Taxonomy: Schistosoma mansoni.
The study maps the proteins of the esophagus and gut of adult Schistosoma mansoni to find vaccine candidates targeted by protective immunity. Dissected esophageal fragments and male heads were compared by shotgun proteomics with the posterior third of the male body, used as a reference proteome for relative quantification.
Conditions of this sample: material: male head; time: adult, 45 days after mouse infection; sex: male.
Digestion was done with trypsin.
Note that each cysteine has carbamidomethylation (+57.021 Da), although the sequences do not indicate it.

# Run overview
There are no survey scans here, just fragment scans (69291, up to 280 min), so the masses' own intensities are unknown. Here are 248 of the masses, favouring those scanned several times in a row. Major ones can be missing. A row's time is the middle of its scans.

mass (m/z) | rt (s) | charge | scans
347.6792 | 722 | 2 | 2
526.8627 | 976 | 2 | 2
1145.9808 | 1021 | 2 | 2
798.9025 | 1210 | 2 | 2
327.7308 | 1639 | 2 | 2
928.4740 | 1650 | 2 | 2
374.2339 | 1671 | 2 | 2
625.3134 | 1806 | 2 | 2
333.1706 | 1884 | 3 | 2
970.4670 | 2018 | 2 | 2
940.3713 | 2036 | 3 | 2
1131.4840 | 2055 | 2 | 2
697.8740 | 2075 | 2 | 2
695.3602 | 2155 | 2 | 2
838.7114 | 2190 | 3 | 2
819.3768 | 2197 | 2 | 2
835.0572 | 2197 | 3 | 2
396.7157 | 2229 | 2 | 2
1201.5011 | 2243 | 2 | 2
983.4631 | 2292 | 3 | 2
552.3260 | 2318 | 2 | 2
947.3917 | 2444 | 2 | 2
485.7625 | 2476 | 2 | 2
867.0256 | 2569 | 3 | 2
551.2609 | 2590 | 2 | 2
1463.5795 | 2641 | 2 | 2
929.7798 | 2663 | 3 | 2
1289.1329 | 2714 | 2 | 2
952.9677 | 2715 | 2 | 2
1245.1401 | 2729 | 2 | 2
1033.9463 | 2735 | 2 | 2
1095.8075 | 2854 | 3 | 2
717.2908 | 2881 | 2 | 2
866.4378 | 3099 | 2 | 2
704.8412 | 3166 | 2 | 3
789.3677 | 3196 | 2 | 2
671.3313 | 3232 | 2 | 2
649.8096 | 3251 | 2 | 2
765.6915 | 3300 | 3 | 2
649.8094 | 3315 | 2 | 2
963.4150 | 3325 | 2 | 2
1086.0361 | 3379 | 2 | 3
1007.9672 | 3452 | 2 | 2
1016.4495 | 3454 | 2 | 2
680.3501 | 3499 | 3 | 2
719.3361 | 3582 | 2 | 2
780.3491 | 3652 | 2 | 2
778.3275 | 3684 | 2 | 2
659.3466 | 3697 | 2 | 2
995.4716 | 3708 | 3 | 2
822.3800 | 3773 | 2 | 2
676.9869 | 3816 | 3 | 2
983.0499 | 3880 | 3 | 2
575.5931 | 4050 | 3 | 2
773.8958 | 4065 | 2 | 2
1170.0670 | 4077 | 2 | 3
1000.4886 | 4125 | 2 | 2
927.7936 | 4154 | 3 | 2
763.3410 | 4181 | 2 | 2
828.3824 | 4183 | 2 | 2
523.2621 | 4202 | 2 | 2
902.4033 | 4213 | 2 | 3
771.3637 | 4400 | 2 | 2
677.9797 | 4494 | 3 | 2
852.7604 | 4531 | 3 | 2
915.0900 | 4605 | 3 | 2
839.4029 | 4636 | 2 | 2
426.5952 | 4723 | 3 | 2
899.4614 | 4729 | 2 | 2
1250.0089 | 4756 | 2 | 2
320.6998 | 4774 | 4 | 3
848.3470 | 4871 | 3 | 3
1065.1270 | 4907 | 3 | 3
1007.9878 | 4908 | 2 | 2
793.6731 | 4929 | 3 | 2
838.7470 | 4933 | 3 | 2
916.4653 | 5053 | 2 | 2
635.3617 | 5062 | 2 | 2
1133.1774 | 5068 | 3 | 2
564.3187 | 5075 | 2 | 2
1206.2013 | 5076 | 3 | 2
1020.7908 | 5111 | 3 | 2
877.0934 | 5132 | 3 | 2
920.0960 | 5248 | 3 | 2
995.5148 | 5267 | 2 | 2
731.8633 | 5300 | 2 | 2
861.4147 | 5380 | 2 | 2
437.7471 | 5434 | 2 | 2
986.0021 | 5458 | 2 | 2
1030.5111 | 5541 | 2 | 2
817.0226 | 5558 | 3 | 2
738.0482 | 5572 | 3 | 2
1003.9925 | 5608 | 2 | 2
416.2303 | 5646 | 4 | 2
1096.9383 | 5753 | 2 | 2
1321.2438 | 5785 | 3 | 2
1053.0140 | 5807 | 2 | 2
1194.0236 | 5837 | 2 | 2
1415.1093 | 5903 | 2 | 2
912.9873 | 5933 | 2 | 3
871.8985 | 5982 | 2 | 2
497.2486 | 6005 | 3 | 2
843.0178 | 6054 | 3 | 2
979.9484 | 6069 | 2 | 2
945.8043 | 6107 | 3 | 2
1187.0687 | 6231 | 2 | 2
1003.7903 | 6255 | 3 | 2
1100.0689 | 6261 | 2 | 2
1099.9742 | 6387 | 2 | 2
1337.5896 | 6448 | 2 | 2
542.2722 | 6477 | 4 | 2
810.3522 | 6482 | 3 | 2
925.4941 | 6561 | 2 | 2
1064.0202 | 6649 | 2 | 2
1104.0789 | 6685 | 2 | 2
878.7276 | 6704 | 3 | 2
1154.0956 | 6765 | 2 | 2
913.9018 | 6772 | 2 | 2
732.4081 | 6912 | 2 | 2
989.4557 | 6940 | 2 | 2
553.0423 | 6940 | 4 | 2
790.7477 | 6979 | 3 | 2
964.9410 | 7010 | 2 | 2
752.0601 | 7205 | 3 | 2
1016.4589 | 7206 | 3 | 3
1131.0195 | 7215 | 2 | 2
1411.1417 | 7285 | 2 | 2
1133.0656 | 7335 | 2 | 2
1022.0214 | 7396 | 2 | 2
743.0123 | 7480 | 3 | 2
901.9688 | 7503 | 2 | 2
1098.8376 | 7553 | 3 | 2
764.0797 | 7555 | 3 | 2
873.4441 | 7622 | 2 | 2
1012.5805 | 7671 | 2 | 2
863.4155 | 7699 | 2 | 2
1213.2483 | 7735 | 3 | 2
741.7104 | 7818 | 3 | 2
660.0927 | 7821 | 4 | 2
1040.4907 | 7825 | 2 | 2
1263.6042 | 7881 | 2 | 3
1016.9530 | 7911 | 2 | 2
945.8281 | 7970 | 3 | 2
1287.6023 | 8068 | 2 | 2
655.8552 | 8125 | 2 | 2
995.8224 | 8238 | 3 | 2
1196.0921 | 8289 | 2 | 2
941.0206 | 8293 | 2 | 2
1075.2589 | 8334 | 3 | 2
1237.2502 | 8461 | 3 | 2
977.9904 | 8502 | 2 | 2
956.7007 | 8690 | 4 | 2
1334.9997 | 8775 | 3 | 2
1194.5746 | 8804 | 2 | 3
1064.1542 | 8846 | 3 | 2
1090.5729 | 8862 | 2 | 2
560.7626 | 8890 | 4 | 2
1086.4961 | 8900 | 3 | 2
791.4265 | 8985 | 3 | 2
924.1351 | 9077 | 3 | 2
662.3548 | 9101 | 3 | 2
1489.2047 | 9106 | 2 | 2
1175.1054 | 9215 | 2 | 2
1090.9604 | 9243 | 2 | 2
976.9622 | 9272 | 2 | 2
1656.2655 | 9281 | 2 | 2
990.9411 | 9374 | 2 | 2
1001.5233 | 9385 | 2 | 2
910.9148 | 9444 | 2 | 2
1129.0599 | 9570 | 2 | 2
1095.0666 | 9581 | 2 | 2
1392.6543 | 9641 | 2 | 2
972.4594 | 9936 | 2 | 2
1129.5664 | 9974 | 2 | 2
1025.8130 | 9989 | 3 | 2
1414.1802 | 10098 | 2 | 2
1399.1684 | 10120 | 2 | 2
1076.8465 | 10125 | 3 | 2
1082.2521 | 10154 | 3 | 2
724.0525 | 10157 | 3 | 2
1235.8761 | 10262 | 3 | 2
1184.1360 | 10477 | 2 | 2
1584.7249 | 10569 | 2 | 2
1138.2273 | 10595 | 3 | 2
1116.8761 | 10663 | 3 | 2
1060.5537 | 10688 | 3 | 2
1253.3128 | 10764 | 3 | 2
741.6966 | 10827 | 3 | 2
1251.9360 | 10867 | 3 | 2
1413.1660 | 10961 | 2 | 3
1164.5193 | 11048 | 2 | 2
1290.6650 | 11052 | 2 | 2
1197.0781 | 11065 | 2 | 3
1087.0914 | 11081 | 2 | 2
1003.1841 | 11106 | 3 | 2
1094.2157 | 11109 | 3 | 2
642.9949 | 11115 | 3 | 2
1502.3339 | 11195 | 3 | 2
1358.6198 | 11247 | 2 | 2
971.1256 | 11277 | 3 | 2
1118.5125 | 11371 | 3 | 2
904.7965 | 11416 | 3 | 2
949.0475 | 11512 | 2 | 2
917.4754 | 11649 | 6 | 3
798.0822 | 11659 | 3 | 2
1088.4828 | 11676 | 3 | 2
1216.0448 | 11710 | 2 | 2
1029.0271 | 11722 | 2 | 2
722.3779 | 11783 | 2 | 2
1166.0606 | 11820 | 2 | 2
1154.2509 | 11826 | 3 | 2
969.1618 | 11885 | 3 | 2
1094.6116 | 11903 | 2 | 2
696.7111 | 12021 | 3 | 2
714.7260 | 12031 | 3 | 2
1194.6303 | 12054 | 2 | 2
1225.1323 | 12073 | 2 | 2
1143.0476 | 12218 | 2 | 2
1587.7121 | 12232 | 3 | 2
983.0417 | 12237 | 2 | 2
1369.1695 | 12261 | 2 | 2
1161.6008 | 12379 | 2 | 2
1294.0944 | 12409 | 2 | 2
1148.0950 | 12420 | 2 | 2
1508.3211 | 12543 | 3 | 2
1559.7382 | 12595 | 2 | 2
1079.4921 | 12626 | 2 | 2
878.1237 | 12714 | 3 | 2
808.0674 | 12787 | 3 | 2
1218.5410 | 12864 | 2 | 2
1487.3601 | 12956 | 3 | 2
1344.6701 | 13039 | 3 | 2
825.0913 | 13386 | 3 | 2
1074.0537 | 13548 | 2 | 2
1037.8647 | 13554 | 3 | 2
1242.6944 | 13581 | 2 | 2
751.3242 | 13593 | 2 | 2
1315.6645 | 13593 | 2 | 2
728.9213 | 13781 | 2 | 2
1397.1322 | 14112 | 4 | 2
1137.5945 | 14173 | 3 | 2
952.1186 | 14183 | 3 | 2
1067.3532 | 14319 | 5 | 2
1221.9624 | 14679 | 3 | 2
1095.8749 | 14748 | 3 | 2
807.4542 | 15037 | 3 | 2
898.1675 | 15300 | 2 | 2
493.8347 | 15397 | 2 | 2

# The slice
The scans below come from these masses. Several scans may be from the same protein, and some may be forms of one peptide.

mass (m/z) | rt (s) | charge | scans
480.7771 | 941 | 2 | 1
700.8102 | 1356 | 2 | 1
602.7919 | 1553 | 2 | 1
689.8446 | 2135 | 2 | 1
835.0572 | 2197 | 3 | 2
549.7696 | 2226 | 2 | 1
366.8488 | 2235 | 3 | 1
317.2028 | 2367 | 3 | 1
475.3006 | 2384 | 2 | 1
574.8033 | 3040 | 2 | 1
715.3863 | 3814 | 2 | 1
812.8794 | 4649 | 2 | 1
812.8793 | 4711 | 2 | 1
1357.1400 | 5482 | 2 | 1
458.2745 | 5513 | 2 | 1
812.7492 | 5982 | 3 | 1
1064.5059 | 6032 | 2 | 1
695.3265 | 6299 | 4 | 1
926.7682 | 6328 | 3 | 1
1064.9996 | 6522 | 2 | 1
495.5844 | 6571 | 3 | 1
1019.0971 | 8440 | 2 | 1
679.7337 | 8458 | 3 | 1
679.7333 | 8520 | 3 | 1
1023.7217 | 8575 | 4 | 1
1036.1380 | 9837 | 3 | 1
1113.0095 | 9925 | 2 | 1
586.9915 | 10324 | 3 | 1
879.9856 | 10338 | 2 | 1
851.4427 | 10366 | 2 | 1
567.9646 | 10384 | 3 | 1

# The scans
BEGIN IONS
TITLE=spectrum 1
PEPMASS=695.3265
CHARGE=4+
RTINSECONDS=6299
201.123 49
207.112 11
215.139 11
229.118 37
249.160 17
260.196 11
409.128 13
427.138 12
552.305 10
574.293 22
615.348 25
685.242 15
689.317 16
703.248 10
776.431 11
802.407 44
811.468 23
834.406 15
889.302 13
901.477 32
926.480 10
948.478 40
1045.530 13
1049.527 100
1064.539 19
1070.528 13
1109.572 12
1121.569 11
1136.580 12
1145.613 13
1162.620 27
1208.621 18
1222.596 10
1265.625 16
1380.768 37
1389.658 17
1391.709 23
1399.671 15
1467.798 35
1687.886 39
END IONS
Leading candidate: ECHFEADTTGYSPLHRPLDEYIK [fairly confident, 90%]
Assigned peaks: y2+ at 260.196; y4+ at 552.305; y11+ at 1380.768; y12+ at 1467.798; y14+ at 1687.886; b3+ at 427.138; b5+ at 703.248; b7+ at 889.302; b3-H2O+ at 409.128; b5-H2O+ at 685.242

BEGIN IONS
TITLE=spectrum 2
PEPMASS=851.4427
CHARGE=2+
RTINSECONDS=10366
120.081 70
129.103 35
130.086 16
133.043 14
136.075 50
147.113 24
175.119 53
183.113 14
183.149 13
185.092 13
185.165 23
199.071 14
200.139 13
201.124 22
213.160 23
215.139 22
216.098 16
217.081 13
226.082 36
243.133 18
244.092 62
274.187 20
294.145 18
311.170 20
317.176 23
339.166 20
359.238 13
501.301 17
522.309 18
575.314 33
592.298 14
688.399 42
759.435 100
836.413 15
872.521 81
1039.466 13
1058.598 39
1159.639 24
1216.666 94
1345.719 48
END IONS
Leading candidate: ENLEGTWIALSEIAR [confident, 99%]
Assigned peaks: y1+ at 175.119; y3+ at 359.238; y5+ at 575.314; y6+ at 688.399; y7+ at 759.435; y8+ at 872.521; y9+ at 1058.598; y10+ at 1159.639; y11+ at 1216.666; y12+ at 1345.719; b2+ at 244.092; b2-H2O+ at 226.082; b3-H2O+ at 339.166; a2+ at 216.098; internal LS-H2O at 183.113; internal SE-H2O at 199.071; internal LS at 201.124; internal LE-CO at 215.139; internal SE at 217.081; internal LE at 243.133

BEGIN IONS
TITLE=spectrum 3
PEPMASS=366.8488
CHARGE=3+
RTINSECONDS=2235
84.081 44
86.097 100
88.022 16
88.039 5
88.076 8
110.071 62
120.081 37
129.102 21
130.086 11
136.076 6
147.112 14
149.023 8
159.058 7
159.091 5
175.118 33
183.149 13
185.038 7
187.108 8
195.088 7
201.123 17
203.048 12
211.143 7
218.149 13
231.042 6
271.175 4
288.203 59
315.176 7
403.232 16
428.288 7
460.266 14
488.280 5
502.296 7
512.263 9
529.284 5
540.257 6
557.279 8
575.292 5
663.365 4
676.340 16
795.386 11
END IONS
Leading candidate: LDGHTDWVR [confident, 99%]
Assigned peaks: y1+ at 175.118; y3+ at 460.266; y4+ at 575.292; y5+ at 676.340; y4-H2O+ at 557.279; y6-H2O+ at 795.386; a2+ at 201.123; internal GH at 195.088; L/I immonium at 86.097; D immonium at 88.039; H immonium at 110.071; W immonium at 159.091

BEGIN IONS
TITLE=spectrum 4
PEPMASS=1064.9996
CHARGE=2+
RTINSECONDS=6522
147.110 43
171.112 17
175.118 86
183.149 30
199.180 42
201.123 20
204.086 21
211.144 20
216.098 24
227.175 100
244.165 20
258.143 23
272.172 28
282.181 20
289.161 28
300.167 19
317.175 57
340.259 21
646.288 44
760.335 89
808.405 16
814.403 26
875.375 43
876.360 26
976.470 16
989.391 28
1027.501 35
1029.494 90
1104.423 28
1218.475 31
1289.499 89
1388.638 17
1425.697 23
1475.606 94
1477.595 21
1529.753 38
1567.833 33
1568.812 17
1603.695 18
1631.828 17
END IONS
Leading candidate: LIIWQSVANN(deam)DNNNNENR [leaning, 75%] / LIIWQSVANNDN(deam)NNNENR [doubtful, 15%] / LIIWQSVANNDNN(deam)NNENR [doubtful, 5%]
Assigned peaks for the leading candidate: y1+ at 175.118; y2+ at 289.161; y5+ at 646.288; y6+ at 760.335; y8+ at 989.391; y9+ at 1104.423; y10+ at 1218.475; y11+ at 1289.499; y13+ at 1475.606; y14+ at 1603.695; b2+ at 227.175; b3+ at 340.259; a2+ at 199.180; internal VA at 171.112; internal QS at 216.098; internal SVA at 258.143; internal IW at 300.167

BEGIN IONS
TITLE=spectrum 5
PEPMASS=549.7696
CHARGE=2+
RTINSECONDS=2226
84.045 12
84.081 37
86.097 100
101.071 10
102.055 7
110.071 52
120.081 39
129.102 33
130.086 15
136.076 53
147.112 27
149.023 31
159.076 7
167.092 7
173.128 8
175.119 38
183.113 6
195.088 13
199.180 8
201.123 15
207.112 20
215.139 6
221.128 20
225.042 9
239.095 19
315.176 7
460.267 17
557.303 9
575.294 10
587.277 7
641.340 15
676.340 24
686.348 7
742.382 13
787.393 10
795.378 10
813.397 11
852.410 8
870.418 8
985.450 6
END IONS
Same neutral mass as scan 3, at another charge and at about the same time. The peaks in common include scan 3's y1+, y3+, y4+ and y5+.
Leading candidate: LDGHTDWVR [confident, 99%]
Assigned peaks: y1+ at 175.119; y3+ at 460.267; y4+ at 575.294; y5+ at 676.340; y6+ at 813.397; y7+ at 870.418; y8+ at 985.450; y7-H2O+ at 852.410; a2+ at 201.123; L/I immonium at 86.097; H immonium at 110.071

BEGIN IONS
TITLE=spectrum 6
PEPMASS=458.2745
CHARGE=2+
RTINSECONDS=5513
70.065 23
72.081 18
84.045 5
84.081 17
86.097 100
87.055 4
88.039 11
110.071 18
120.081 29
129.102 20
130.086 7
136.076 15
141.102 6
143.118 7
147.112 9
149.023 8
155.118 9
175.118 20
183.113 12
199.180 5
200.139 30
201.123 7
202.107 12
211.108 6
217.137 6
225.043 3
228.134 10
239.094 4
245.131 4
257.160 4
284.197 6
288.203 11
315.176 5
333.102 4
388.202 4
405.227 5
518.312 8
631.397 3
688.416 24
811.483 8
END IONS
Leading candidate: NLGLIMVR [confident, 99%]
Assigned peaks: y1+ at 175.118; y3+ at 405.227; y4+ at 518.312; y5+ at 631.397; y6+ at 688.416; b2+ at 228.134; y3-NH3+ at 388.202; b2-NH3+ at 211.108; a1+ at 87.055; a2+ at 200.139; a3+ at 257.160; internal IM-CO at 217.137; internal IM at 245.131; internal LGL at 284.197; V immonium at 72.081; L/I immonium at 86.097

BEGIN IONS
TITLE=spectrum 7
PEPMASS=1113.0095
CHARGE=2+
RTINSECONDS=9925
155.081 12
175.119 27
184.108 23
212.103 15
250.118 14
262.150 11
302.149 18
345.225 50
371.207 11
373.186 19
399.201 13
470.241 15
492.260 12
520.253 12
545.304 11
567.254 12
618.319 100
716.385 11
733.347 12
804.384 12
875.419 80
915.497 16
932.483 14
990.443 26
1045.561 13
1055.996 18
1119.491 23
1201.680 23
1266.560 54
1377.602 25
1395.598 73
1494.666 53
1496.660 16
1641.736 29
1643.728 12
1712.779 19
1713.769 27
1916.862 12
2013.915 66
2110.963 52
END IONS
Leading candidate: NPPGFAFVEFEDAADASDAVR [confident, 99%]
Assigned peaks: y1+ at 175.119; y3+ at 345.225; y6+ at 618.319; y7+ at 733.347; y8+ at 804.384; y9+ at 875.419; y10+ at 990.443; y11+ at 1119.491; y12+ at 1266.560; y13+ at 1395.598; y14+ at 1494.666; y15+ at 1641.736; y16+ at 1712.779; y18+ at 1916.862; y19+ at 2013.915; y20+ at 2110.963; y20++ at 1055.996; b2+ at 212.103; y13-H2O+ at 1377.602; b6-NH3+ at 567.254; a2+ at 184.108; internal PG at 155.081; internal PGF at 302.149; internal PGFA at 373.186; internal PPGF at 399.201; internal PPGFA at 470.241; internal PGFAF at 520.253; y16+ M+1 at 1713.769

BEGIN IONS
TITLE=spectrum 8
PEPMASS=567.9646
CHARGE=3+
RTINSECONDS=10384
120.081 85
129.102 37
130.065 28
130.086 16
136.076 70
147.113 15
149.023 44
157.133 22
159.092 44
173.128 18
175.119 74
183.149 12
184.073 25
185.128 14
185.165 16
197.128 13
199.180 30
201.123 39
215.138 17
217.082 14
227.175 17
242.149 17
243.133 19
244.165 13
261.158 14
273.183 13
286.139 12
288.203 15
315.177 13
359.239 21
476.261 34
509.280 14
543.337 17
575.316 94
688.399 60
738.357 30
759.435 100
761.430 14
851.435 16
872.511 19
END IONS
The same neutral mass as scan 2, at another charge and at about the same time. The peaks in common include that scan's y1+, y3+, y5+, y6+, y7+ and y8+.
Leading candidate: ENLEGTWIALSEIAR [fairly confident, 90%]
Assigned peaks: y1+ at 175.119; y3+ at 359.239; y5+ at 575.316; y6+ at 688.399; y7+ at 759.435; y8+ at 872.511; W immonium at 159.092

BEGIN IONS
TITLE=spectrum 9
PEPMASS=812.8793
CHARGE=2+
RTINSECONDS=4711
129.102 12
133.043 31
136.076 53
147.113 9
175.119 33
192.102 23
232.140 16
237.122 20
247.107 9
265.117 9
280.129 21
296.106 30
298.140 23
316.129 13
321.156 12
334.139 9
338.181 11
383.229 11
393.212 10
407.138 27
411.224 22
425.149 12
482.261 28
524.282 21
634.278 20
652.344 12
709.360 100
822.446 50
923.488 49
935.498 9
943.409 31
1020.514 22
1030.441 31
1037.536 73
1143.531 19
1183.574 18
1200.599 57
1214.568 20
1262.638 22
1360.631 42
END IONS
Leading candidate: YTCYNTLGQSVYR [fairly confident, 90%]
Assigned peaks: y1+ at 175.119; y2+ at 338.181; y4+ at 524.282; y5+ at 652.344; y6+ at 709.360; y7+ at 822.446; y8+ at 923.488; y9+ at 1037.536; y10+ at 1200.599; y11+ at 1360.631; b2+ at 265.117; b3+ at 425.149; y2-NH3+ at 321.156; y9-NH3+ at 1020.514; y10-NH3+ at 1183.574; b2-H2O+ at 247.107; b3-H2O+ at 407.138; a2+ at 237.122; C(cam) immonium at 133.043; Y immonium at 136.076

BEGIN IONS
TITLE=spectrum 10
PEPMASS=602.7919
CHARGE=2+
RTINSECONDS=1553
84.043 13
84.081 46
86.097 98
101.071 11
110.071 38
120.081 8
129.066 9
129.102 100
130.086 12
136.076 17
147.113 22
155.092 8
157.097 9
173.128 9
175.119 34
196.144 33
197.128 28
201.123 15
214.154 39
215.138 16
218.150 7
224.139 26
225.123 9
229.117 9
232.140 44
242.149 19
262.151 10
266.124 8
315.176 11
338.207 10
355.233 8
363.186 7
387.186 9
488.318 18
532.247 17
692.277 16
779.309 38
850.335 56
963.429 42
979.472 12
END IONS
Leading candidate: QLIASCGQDGR [confident, 99%]
Assigned peaks: y1+ at 175.119; y2+ at 232.140; y5+ at 532.247; y6+ at 692.277; y7+ at 779.309; y9+ at 963.429; b2+ at 242.149; b3+ at 355.233; b2-H2O+ at 224.139; b2-NH3+ at 225.123; b3-NH3+ at 338.207; a1+ at 101.071; a2+ at 214.154; Q-NH3 immonium at 84.043; L/I immonium at 86.097

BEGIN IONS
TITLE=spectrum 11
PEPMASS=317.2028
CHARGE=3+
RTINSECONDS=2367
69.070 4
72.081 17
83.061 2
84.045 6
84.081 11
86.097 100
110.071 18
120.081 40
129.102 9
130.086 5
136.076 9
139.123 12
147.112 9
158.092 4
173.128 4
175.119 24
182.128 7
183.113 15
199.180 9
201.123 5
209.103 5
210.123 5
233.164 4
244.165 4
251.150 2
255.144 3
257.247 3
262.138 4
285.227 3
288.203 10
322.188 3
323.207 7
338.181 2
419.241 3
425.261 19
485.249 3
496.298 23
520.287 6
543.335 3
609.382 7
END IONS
Leading candidate: QVLIAHLR [confident, 99%]
Assigned peaks: y1+ at 175.119; y2+ at 288.203; y3+ at 425.261; y4+ at 496.298; y5+ at 609.382; y1-NH3+ at 158.092; b2-H2O+ at 210.123; b3-H2O+ at 323.207; internal AH at 209.103; internal HL at 251.150; internal IAH at 322.188; V immonium at 72.081; Q-NH3 immonium at 84.045; L/I immonium at 86.097; H immonium at 110.071

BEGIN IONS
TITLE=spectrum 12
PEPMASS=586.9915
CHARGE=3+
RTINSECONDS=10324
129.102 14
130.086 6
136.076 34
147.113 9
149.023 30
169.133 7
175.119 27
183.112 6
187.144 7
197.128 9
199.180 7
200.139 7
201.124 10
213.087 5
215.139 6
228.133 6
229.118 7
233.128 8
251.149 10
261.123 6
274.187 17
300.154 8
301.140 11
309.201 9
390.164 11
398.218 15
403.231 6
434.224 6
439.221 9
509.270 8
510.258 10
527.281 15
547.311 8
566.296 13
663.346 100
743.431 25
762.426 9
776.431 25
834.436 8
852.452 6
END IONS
Leading candidate: QVIDAIETILPYEVR [confident, 99%]
Assigned peaks: y1+ at 175.119; y2+ at 274.187; y3+ at 403.231; y4+ at 566.296; y5+ at 663.346; y6+ at 776.431; b2+ at 228.133; b5+ at 527.281; b4-NH3+ at 439.221; b5-H2O+ at 509.270; b5-NH3+ at 510.258; b8-H2O+ at 852.452; a2+ at 200.139; internal TI-CO at 187.144; internal TI-H2O at 197.128; internal ID-CO at 201.124; internal TI at 215.139; internal ID at 229.118; internal PY-CO at 233.128; internal PY at 261.123; internal IDA at 300.154; internal PYE at 390.164; Y immonium at 136.076

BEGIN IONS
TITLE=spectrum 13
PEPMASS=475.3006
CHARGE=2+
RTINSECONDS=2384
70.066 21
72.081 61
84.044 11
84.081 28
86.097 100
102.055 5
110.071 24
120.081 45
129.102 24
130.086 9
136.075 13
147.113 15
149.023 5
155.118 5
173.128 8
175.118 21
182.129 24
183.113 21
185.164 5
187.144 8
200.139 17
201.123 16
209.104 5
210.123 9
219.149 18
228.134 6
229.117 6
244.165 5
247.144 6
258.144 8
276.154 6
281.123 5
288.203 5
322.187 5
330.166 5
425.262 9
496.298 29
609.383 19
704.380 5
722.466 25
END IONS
The same neutral mass as scan 11, in a different charge state and at about the same time. Recurring here: that scan's y1+, y2+, y3+, y4+ and y5+.
Leading candidate: QVLIAHLR [confident, 99%]
Assigned peaks: y1+ at 175.118; y2+ at 288.203; y3+ at 425.262; y4+ at 496.298; y5+ at 609.383; y6+ at 722.466; b2+ at 228.134; b2-H2O+ at 210.123; a2+ at 200.139; internal AH at 209.104; internal IAH at 322.187; V immonium at 72.081; Q-NH3 immonium at 84.044; L/I immonium at 86.097; H immonium at 110.071

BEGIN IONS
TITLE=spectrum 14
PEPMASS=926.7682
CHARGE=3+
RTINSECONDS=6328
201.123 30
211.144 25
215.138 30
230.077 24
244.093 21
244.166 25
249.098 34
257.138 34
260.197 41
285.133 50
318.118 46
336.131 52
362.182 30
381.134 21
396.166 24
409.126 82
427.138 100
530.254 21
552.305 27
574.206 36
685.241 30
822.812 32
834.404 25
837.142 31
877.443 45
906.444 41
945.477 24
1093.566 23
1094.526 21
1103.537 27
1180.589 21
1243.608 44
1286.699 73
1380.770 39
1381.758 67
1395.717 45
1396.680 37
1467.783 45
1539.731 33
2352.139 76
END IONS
The same neutral mass as scan 1, at another charge and at about the same time. Recurring here: scan 1's b3+, y2+, y4+, y11+ and y12+.
Leading candidate: ECHFEADTTGYSPLHRPLDEYIK [fairly confident, 90%]
Assigned peaks: y2+ at 260.197; y4+ at 552.305; y11+ at 1380.770; y12+ at 1467.783; y16++ at 945.477; y20+ at 2352.139; b3+ at 427.138; b4+ at 574.206; y19-NH3++ at 1094.526; b3-H2O+ at 409.126; b5-H2O+ at 685.241

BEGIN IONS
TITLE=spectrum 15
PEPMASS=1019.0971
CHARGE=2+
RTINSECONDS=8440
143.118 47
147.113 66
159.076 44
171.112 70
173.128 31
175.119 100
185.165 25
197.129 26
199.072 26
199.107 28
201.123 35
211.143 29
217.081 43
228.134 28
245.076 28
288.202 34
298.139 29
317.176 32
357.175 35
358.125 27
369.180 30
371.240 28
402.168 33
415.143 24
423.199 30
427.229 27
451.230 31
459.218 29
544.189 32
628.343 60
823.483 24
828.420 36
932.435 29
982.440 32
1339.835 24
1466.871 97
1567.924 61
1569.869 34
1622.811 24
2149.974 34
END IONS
Leading candidate: AVEGLTGALFQRPPLVAAVK [fairly confident, 90%]
Assigned peaks: y1+ at 147.113; y14+ at 1466.871; y15+ at 1567.924; b2+ at 171.112; b4+ at 357.175; a2+ at 143.118

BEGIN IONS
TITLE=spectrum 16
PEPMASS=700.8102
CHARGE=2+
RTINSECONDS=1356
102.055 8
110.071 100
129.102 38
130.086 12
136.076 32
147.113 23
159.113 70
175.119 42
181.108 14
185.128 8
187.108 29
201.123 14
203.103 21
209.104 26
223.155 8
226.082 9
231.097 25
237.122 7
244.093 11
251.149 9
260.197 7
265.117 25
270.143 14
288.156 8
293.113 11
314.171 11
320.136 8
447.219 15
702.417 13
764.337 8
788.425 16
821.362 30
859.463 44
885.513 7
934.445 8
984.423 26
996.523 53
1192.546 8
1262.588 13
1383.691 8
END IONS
Leading candidate: SVTEYGSTENADK [confident, 99%]
Assigned peaks: y1+ at 147.113; y4+ at 447.219; y7+ at 764.337; y8+ at 821.362; y9+ at 984.423; b2+ at 187.108; b3+ at 288.156; y1-H2O+ at 129.102; y1-NH3+ at 130.086; b3-H2O+ at 270.143; a2+ at 159.113; E immonium at 102.055; Y immonium at 136.076

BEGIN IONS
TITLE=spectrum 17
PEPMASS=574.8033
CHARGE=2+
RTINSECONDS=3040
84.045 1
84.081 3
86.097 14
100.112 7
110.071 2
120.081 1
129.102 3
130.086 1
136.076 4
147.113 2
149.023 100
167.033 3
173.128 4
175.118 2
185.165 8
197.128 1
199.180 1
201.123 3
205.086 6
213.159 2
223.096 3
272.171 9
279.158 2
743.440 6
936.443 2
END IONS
Leading candidate: LVSGGCDSLIK [tentative, 60%]
Assigned peaks: y1+ at 147.113; y9+ at 936.443; b2+ at 213.159; y1-H2O+ at 129.102; y1-NH3+ at 130.086; a2+ at 185.165; K-NH3 immonium at 84.081; L/I immonium at 86.097

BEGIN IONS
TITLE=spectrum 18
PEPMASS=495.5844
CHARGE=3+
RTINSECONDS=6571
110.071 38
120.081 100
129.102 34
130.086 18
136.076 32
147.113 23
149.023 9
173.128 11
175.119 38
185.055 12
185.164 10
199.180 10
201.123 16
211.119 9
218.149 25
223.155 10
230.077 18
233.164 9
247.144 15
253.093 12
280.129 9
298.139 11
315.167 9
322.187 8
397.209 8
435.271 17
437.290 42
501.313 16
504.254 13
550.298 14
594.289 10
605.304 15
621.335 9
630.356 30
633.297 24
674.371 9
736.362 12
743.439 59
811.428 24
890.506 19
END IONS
Leading candidate: DNLVTMHDILDAK [fairly confident, 90%]
Assigned peaks: y1+ at 147.113; y2+ at 218.149; y6+ at 674.371; y7+ at 811.428; b2+ at 230.077; y1-H2O+ at 129.102; y1-NH3+ at 130.086; y2-NH3+ at 201.123; y7-H2O++ at 397.209; a3+ at 315.167; H immonium at 110.071

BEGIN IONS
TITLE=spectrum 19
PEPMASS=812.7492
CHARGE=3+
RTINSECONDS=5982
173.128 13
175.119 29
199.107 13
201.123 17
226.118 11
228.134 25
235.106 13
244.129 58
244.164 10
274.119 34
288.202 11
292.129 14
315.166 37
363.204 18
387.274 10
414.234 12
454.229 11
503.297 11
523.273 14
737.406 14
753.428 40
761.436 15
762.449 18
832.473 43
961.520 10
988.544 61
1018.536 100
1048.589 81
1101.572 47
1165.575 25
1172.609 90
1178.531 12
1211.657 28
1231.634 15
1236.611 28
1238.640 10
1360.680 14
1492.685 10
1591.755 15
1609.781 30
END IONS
Leading candidate: SGVINLDKPCNPSSHEVVAWVK [tentative, 60%]
Assigned peaks: y4+ at 503.297; y11+ at 1238.640; y14+ at 1609.781; b3+ at 244.129; b8++ at 414.234; y14-H2O+ at 1591.755; b3-H2O+ at 226.118; b5-NH3+ at 454.229

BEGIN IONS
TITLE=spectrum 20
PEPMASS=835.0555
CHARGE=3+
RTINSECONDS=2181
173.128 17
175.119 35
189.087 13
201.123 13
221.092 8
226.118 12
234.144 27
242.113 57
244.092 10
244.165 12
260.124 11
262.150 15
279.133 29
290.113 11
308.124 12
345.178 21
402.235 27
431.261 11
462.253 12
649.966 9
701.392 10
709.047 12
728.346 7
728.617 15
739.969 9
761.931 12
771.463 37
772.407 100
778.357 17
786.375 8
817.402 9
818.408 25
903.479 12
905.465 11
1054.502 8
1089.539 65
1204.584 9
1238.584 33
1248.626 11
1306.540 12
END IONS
Leading candidate: STAINDNNNNNKNPSSNELVESK [fairly confident, 90%]
Assigned peaks: y2+ at 234.144; y4+ at 462.253; y10+ at 1089.539; b2+ at 189.087; b3+ at 260.124; y3-H2O+ at 345.178; b3-H2O+ at 242.113

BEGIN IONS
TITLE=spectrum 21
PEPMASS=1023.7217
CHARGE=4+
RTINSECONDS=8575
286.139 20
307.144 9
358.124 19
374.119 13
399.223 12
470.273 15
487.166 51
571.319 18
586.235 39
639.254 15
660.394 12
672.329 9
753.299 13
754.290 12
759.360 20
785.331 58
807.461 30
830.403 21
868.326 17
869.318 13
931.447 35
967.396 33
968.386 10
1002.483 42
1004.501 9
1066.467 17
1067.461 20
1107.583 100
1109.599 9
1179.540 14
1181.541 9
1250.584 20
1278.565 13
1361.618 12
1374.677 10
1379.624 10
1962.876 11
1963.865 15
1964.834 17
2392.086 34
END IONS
Leading candidate: (ac)-VSGIQTIDTNHEDM(ox)IHDAQLDYYGTTLATASSDHSVK [fairly confident, 90%]
Assigned peaks: y4+ at 470.273; y6+ at 672.329; y7+ at 759.360; y8+ at 830.403; y9+ at 931.447; y10+ at 1002.483; y14+ at 1374.677; b3+ at 286.139; b4+ at 399.223; b21+ at 2392.086; y22-H2O++ at 1181.541

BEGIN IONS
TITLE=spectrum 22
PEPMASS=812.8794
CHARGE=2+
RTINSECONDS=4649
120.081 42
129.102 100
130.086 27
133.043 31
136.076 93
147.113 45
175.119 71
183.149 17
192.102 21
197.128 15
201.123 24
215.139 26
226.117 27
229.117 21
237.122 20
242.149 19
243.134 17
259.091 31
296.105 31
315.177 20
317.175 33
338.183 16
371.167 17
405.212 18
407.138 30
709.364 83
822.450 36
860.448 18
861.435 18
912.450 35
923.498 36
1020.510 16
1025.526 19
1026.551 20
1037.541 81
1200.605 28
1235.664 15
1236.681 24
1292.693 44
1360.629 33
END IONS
The same precursor as scan 9. Shared peaks include that scan's y1+, y2+, y6+, y7+, y8+, y9+, y10+ and y11+.
Leading candidate: YTCYNTLGQSVYR [fairly confident, 90%]
Assigned peaks: y1+ at 175.119; y2+ at 338.183; y6+ at 709.364; y7+ at 822.450; y8+ at 923.498; y9+ at 1037.541; y10+ at 1200.605; y11+ at 1360.629; y9-NH3+ at 1020.510; b3-H2O+ at 407.138; a2+ at 237.122; internal TL-H2O at 197.128; internal TL at 215.139; C(cam) immonium at 133.043; Y immonium at 136.076

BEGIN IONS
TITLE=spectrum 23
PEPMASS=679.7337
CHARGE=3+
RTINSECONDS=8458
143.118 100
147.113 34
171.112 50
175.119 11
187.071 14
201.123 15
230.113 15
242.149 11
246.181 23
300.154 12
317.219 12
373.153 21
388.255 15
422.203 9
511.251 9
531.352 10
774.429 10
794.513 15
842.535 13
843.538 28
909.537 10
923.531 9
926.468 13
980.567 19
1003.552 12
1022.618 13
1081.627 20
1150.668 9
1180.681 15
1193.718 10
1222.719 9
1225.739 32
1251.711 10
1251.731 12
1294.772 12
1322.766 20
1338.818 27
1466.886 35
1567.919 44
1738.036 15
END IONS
The same neutral mass as scan 15, in a different charge state and at about the same time. Shared peaks include scan 15's b2+, y1+, y14+ and y15+.
Leading candidate: AVEGLTGALFQRPPLVAAVK [confident, 99%]
Assigned peaks: y1+ at 147.113; y2+ at 246.181; y3+ at 317.219; y4+ at 388.255; y8+ at 794.513; y11+ at 1225.739; y12+ at 1338.818; y14+ at 1466.886; y15+ at 1567.919; y17+ at 1738.036; b2+ at 171.112; b3+ at 300.154; a2+ at 143.118; internal EG at 187.071; internal TGA at 230.113; internal GAL at 242.149

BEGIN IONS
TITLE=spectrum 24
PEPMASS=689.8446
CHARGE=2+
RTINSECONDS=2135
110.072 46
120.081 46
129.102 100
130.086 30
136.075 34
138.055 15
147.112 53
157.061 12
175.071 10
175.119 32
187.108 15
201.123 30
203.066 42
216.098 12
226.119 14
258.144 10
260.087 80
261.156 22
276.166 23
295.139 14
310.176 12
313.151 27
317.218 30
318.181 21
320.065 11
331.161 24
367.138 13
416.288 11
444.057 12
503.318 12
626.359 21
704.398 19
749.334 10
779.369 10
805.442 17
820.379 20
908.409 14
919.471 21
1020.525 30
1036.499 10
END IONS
Leading candidate: SDGVTNTSNSVGLK [confident, 99%]
Assigned peaks: y1+ at 147.112; y3+ at 317.218; y4+ at 416.288; y5+ at 503.318; y7+ at 704.398; y8+ at 805.442; y10+ at 1020.525; b2+ at 203.066; b3+ at 260.087; y1-H2O+ at 129.102; y1-NH3+ at 130.086; a2+ at 175.071; internal GVT at 258.144

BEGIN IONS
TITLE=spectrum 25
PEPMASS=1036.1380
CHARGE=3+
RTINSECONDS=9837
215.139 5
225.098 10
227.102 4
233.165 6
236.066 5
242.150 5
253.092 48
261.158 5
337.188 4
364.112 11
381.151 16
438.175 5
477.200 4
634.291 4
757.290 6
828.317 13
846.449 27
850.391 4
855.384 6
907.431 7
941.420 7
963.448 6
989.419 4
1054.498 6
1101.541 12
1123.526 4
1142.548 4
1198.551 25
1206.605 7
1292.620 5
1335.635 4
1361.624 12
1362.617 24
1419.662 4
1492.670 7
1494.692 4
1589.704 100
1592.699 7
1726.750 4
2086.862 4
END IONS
Leading candidate: DHQGPVWSLSWSHPMYGSLLASCGYDR [confident, 99%]
Assigned peaks: y6+ at 757.290; y7+ at 828.317; y8+ at 941.420; y9+ at 1054.498; y11+ at 1198.551; y12+ at 1361.624; y13+ at 1492.670; y14+ at 1589.704; y15+ at 1726.750; b2+ at 253.092; b3+ at 381.151; b4+ at 438.175; b6+ at 634.291; y10-H2O+ at 1123.526; y15-NH3++ at 855.384; b12-H2O+ at 1362.617; a2+ at 225.098

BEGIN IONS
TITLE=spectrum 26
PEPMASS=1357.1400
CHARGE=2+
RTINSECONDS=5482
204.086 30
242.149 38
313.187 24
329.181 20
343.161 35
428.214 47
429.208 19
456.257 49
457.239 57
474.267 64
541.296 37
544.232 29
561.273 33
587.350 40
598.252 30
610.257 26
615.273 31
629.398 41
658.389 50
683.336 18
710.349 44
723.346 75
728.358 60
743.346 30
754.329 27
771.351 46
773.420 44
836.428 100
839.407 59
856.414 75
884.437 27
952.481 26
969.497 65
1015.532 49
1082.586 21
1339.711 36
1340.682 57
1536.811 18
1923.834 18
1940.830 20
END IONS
Leading candidate: GAHEASGLIGTEGNSQTSDQPTTQLAAA via the M+1 peak [tentative, 50%] / GAHEASGLIGTEGNSQTSDQPTTQ(deam)LAAA [doubtful, 10%]
Assigned peaks for the leading candidate: b7+ at 610.257; b8+ at 723.346; b9+ at 836.428; b20+ at 1940.830; b20-NH3+ at 1923.834

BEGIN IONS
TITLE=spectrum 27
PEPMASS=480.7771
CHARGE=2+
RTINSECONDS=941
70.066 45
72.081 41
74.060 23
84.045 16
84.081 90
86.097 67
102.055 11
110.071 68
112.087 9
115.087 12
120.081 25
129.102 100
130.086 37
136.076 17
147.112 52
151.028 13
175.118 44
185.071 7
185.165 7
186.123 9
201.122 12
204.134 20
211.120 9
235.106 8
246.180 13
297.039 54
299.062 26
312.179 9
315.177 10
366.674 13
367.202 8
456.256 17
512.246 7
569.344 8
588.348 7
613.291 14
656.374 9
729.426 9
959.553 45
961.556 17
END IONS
Leading candidate: ARVELSTGK [confident, 99%]
Assigned peaks: y1+ at 147.112; y2+ at 204.134; y7++ at 367.202; b4+ at 456.256; b5+ at 569.344; b6+ at 656.374; y1-H2O+ at 129.102; y1-NH3+ at 130.086; y2-H2O+ at 186.123; b2-NH3+ at 211.120; V immonium at 72.081; T immonium at 74.060; E-H2O immonium at 84.045; K-NH3 immonium at 84.081; L/I immonium at 86.097; E immonium at 102.055; R-NH3 immonium at 112.087

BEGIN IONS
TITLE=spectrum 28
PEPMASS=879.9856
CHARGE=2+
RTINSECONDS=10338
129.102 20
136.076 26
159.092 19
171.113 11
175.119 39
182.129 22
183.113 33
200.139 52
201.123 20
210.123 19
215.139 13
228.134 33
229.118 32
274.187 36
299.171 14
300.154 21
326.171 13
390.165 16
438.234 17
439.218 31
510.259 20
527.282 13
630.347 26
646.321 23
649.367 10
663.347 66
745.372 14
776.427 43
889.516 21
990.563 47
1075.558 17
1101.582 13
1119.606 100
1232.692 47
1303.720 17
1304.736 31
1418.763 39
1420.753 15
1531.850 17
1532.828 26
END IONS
The same neutral mass as scan 12, in a different charge state and at about the same time. Shared peaks include scan 12's b2+, b5+, y1+, y2+, y5+ and y6+.
Leading candidate: QVIDAIETILPYEVR [confident, 99%]
Assigned peaks: y1+ at 175.119; y2+ at 274.187; y5+ at 663.347; y6+ at 776.427; y7+ at 889.516; y8+ at 990.563; y9+ at 1119.606; y10+ at 1232.692; y11+ at 1303.720; y12+ at 1418.763; y13+ at 1531.850; b2+ at 228.134; b5+ at 527.282; y5-NH3+ at 646.321; y9-H2O+ at 1101.582; b2-H2O+ at 210.123; b4-H2O+ at 438.234; b4-NH3+ at 439.218; b5-NH3+ at 510.259; a2+ at 200.139; internal ID-CO at 201.123; internal TI at 215.139; internal ID at 229.118; internal IDA at 300.154; internal PYE at 390.165; Y immonium at 136.076

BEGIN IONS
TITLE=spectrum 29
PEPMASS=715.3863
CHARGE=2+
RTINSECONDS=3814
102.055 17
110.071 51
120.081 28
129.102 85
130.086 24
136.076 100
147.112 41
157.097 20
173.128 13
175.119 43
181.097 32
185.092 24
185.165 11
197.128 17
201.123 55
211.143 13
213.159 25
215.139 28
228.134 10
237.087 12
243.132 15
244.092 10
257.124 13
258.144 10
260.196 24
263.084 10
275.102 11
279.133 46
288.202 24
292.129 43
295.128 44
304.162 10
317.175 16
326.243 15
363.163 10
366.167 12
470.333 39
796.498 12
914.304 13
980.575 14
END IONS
Leading candidate: YQASPSPSAAPIIK [confident, 99%]
Assigned peaks: y1+ at 147.112; y2+ at 260.196; y4+ at 470.333; y8+ at 796.498; y10+ at 980.575; b2+ at 292.129; b3+ at 363.163; y1-H2O+ at 129.102; y1-NH3+ at 130.086; b2-NH3+ at 275.102; Y immonium at 136.076

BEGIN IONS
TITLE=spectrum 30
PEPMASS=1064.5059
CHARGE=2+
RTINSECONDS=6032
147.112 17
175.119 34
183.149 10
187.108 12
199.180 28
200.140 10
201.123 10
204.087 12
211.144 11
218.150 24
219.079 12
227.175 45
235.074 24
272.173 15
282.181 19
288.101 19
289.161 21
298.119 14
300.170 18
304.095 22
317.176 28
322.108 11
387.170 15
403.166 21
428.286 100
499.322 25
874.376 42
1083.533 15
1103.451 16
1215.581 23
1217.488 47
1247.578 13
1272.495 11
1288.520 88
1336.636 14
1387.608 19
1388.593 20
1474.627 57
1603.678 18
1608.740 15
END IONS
Leading candidate: LIIWQSVANNDNNNNENR [fairly confident, 90%]
Assigned peaks: y1+ at 175.119; y2+ at 289.161; y7+ at 874.376; y9+ at 1103.451; y10+ at 1217.488; y11+ at 1288.520; y13+ at 1474.627; b2+ at 227.175; a2+ at 199.180; internal SV at 187.108; internal IW at 300.170

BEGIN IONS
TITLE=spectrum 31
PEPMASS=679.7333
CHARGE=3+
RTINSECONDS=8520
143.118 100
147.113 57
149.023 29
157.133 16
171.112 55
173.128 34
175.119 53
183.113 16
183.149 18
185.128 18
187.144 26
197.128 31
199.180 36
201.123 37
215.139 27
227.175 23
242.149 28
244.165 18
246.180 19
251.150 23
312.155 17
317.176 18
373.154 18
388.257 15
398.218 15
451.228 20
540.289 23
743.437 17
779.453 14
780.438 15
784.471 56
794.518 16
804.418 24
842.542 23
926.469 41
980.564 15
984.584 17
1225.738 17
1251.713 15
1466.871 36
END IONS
Same precursor as scan 23. The peaks in common include scan 23's b2+, y1+, y2+, y4+, y8+, y11+ and y14+.
Leading candidate: AVEGLTGALFQRPPLVAAVK [fairly confident, 90%]
Assigned peaks: y1+ at 147.113; y2+ at 246.180; y4+ at 388.257; y5++ at 244.165; y8+ at 794.518; y11+ at 1225.738; y14+ at 1466.871; y15++ at 784.471; b2+ at 171.112; a2+ at 143.118; internal GAL at 242.149

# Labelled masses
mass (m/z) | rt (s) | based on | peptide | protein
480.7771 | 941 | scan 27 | ARVELSTGK | Arginine/serine-rich splicing factor, putative (G4LWC0)
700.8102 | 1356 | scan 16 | SVTEYGSTENADK | O-methyltransferase (A0A5K4F6Z2)
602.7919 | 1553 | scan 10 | QLIASCGQDGR | Protein SEC13 homolog (A0A5K4F2P8)
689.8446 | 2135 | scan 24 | SDGVTNTSNSVGLK | PUA domain-containing protein (A0A5K4EFY9)
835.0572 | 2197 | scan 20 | STAINDNNNNNKNPSSNELVESK | Protein SEC13 homolog (A0A5K4F2P8)
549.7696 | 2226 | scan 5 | LDGHTDWVR | Protein SEC13 homolog (A0A5K4F2P8)
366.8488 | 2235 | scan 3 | LDGHTDWVR | Protein SEC13 homolog (A0A5K4F2P8)
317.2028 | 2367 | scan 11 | QVLIAHLR | Protein SEC13 homolog (A0A5K4F2P8)
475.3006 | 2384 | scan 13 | QVLIAHLR | Protein SEC13 homolog (A0A5K4F2P8)
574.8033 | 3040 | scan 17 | LVSGGCDSLIK (uncertain) | Protein SEC13 homolog (A0A5K4F2P8), if the peptide is right
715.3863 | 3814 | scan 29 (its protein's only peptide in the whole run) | YQASPSPSAAPIIK | Mitochondrial carrier protein (A0A5K4F2W1) (rests on one peptide)
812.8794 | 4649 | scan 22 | YTCYNTLGQSVYR | Phospholipid scramblase (A0A5K4FA55)
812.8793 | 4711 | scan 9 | YTCYNTLGQSVYR | Phospholipid scramblase (A0A5K4FA55)
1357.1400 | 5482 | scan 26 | GAHEASGLIGTEGNSQTSDQPTTQLAAA via the M+1 peak (only a guess) | Protein SEC13 homolog (A0A5K4F2P8), if the peptide is right
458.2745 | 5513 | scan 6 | NLGLIMVR | PUA domain-containing protein (A0A5K4EFY9)
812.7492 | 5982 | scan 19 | SGVINLDKPCNPSSHEVVAWVK (uncertain) | PUA domain-containing protein (A0A5K4EFY9), if the peptide is right
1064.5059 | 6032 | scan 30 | LIIWQSVANNDNNNNENR | Protein SEC13 homolog (A0A5K4F2P8)
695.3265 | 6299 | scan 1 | ECHFEADTTGYSPLHRPLDEYIK | PUA domain-containing protein (A0A5K4EFY9)
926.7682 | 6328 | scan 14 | ECHFEADTTGYSPLHRPLDEYIK | PUA domain-containing protein (A0A5K4EFY9)
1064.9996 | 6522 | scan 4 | LIIWQSVANN(deam)DNNNNENR (site uncertain) | Protein SEC13 homolog (A0A5K4F2P8)
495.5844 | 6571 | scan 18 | DNLVTMHDILDAK | PUA domain-containing protein (A0A5K4EFY9)
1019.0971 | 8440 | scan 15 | AVEGLTGALFQRPPLVAAVK | PUA domain-containing protein (A0A5K4EFY9)
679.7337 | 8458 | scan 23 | AVEGLTGALFQRPPLVAAVK | PUA domain-containing protein (A0A5K4EFY9)
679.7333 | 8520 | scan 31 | AVEGLTGALFQRPPLVAAVK | PUA domain-containing protein (A0A5K4EFY9)
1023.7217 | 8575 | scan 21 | (ac)-VSGIQTIDTNHEDM(ox)IHDAQLDYYGTTLATASSDHSVK | Protein SEC13 homolog (A0A5K4F2P8)
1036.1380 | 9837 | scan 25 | DHQGPVWSLSWSHPMYGSLLASCGYDR | Protein SEC13 homolog (A0A5K4F2P8)
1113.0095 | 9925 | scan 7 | NPPGFAFVEFEDAADASDAVR | Arginine/serine-rich splicing factor, putative (G4LWC0)
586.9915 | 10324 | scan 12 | QVIDAIETILPYEVR | Phospholipid scramblase (A0A5K4FA55)
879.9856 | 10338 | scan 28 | QVIDAIETILPYEVR | Phospholipid scramblase (A0A5K4FA55)
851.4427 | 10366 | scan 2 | ENLEGTWIALSEIAR | Protein SEC13 homolog (A0A5K4F2P8)
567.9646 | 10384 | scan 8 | ENLEGTWIALSEIAR | Protein SEC13 homolog (A0A5K4F2P8)

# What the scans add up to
- Scans 1, 6, 14, 15, 18, 23, 24 and 31: 5 peptides of PUA domain-containing protein (A0A5K4EFY9). These scans cover residues 50-72, 156-175, 196-203, 242-254 and 388-401 of its 454 residues. Scan 19 may belong here too.
- Scans 2, 3, 4, 5, 8, 10, 11, 13, 20, 21, 25 and 30: 8 peptides of Protein SEC13 homolog (A0A5K4F2P8). These scans cover residues 2-38, 47-81, 217-225, 238-266, 271-293 and 342-356 of its 384 residues. Scans 17 and 26 may belong here too.
- Scans 7 and 27: 2 peptides of Arginine/serine-rich splicing factor, putative (G4LWC0). These scans cover residues 44-64 and 76-84 of its 171 residues.
- Scans 9, 12, 22 and 28: 2 peptides of Phospholipid scramblase (A0A5K4FA55). These scans cover residues 26-40 and 43-55 of its 231 residues.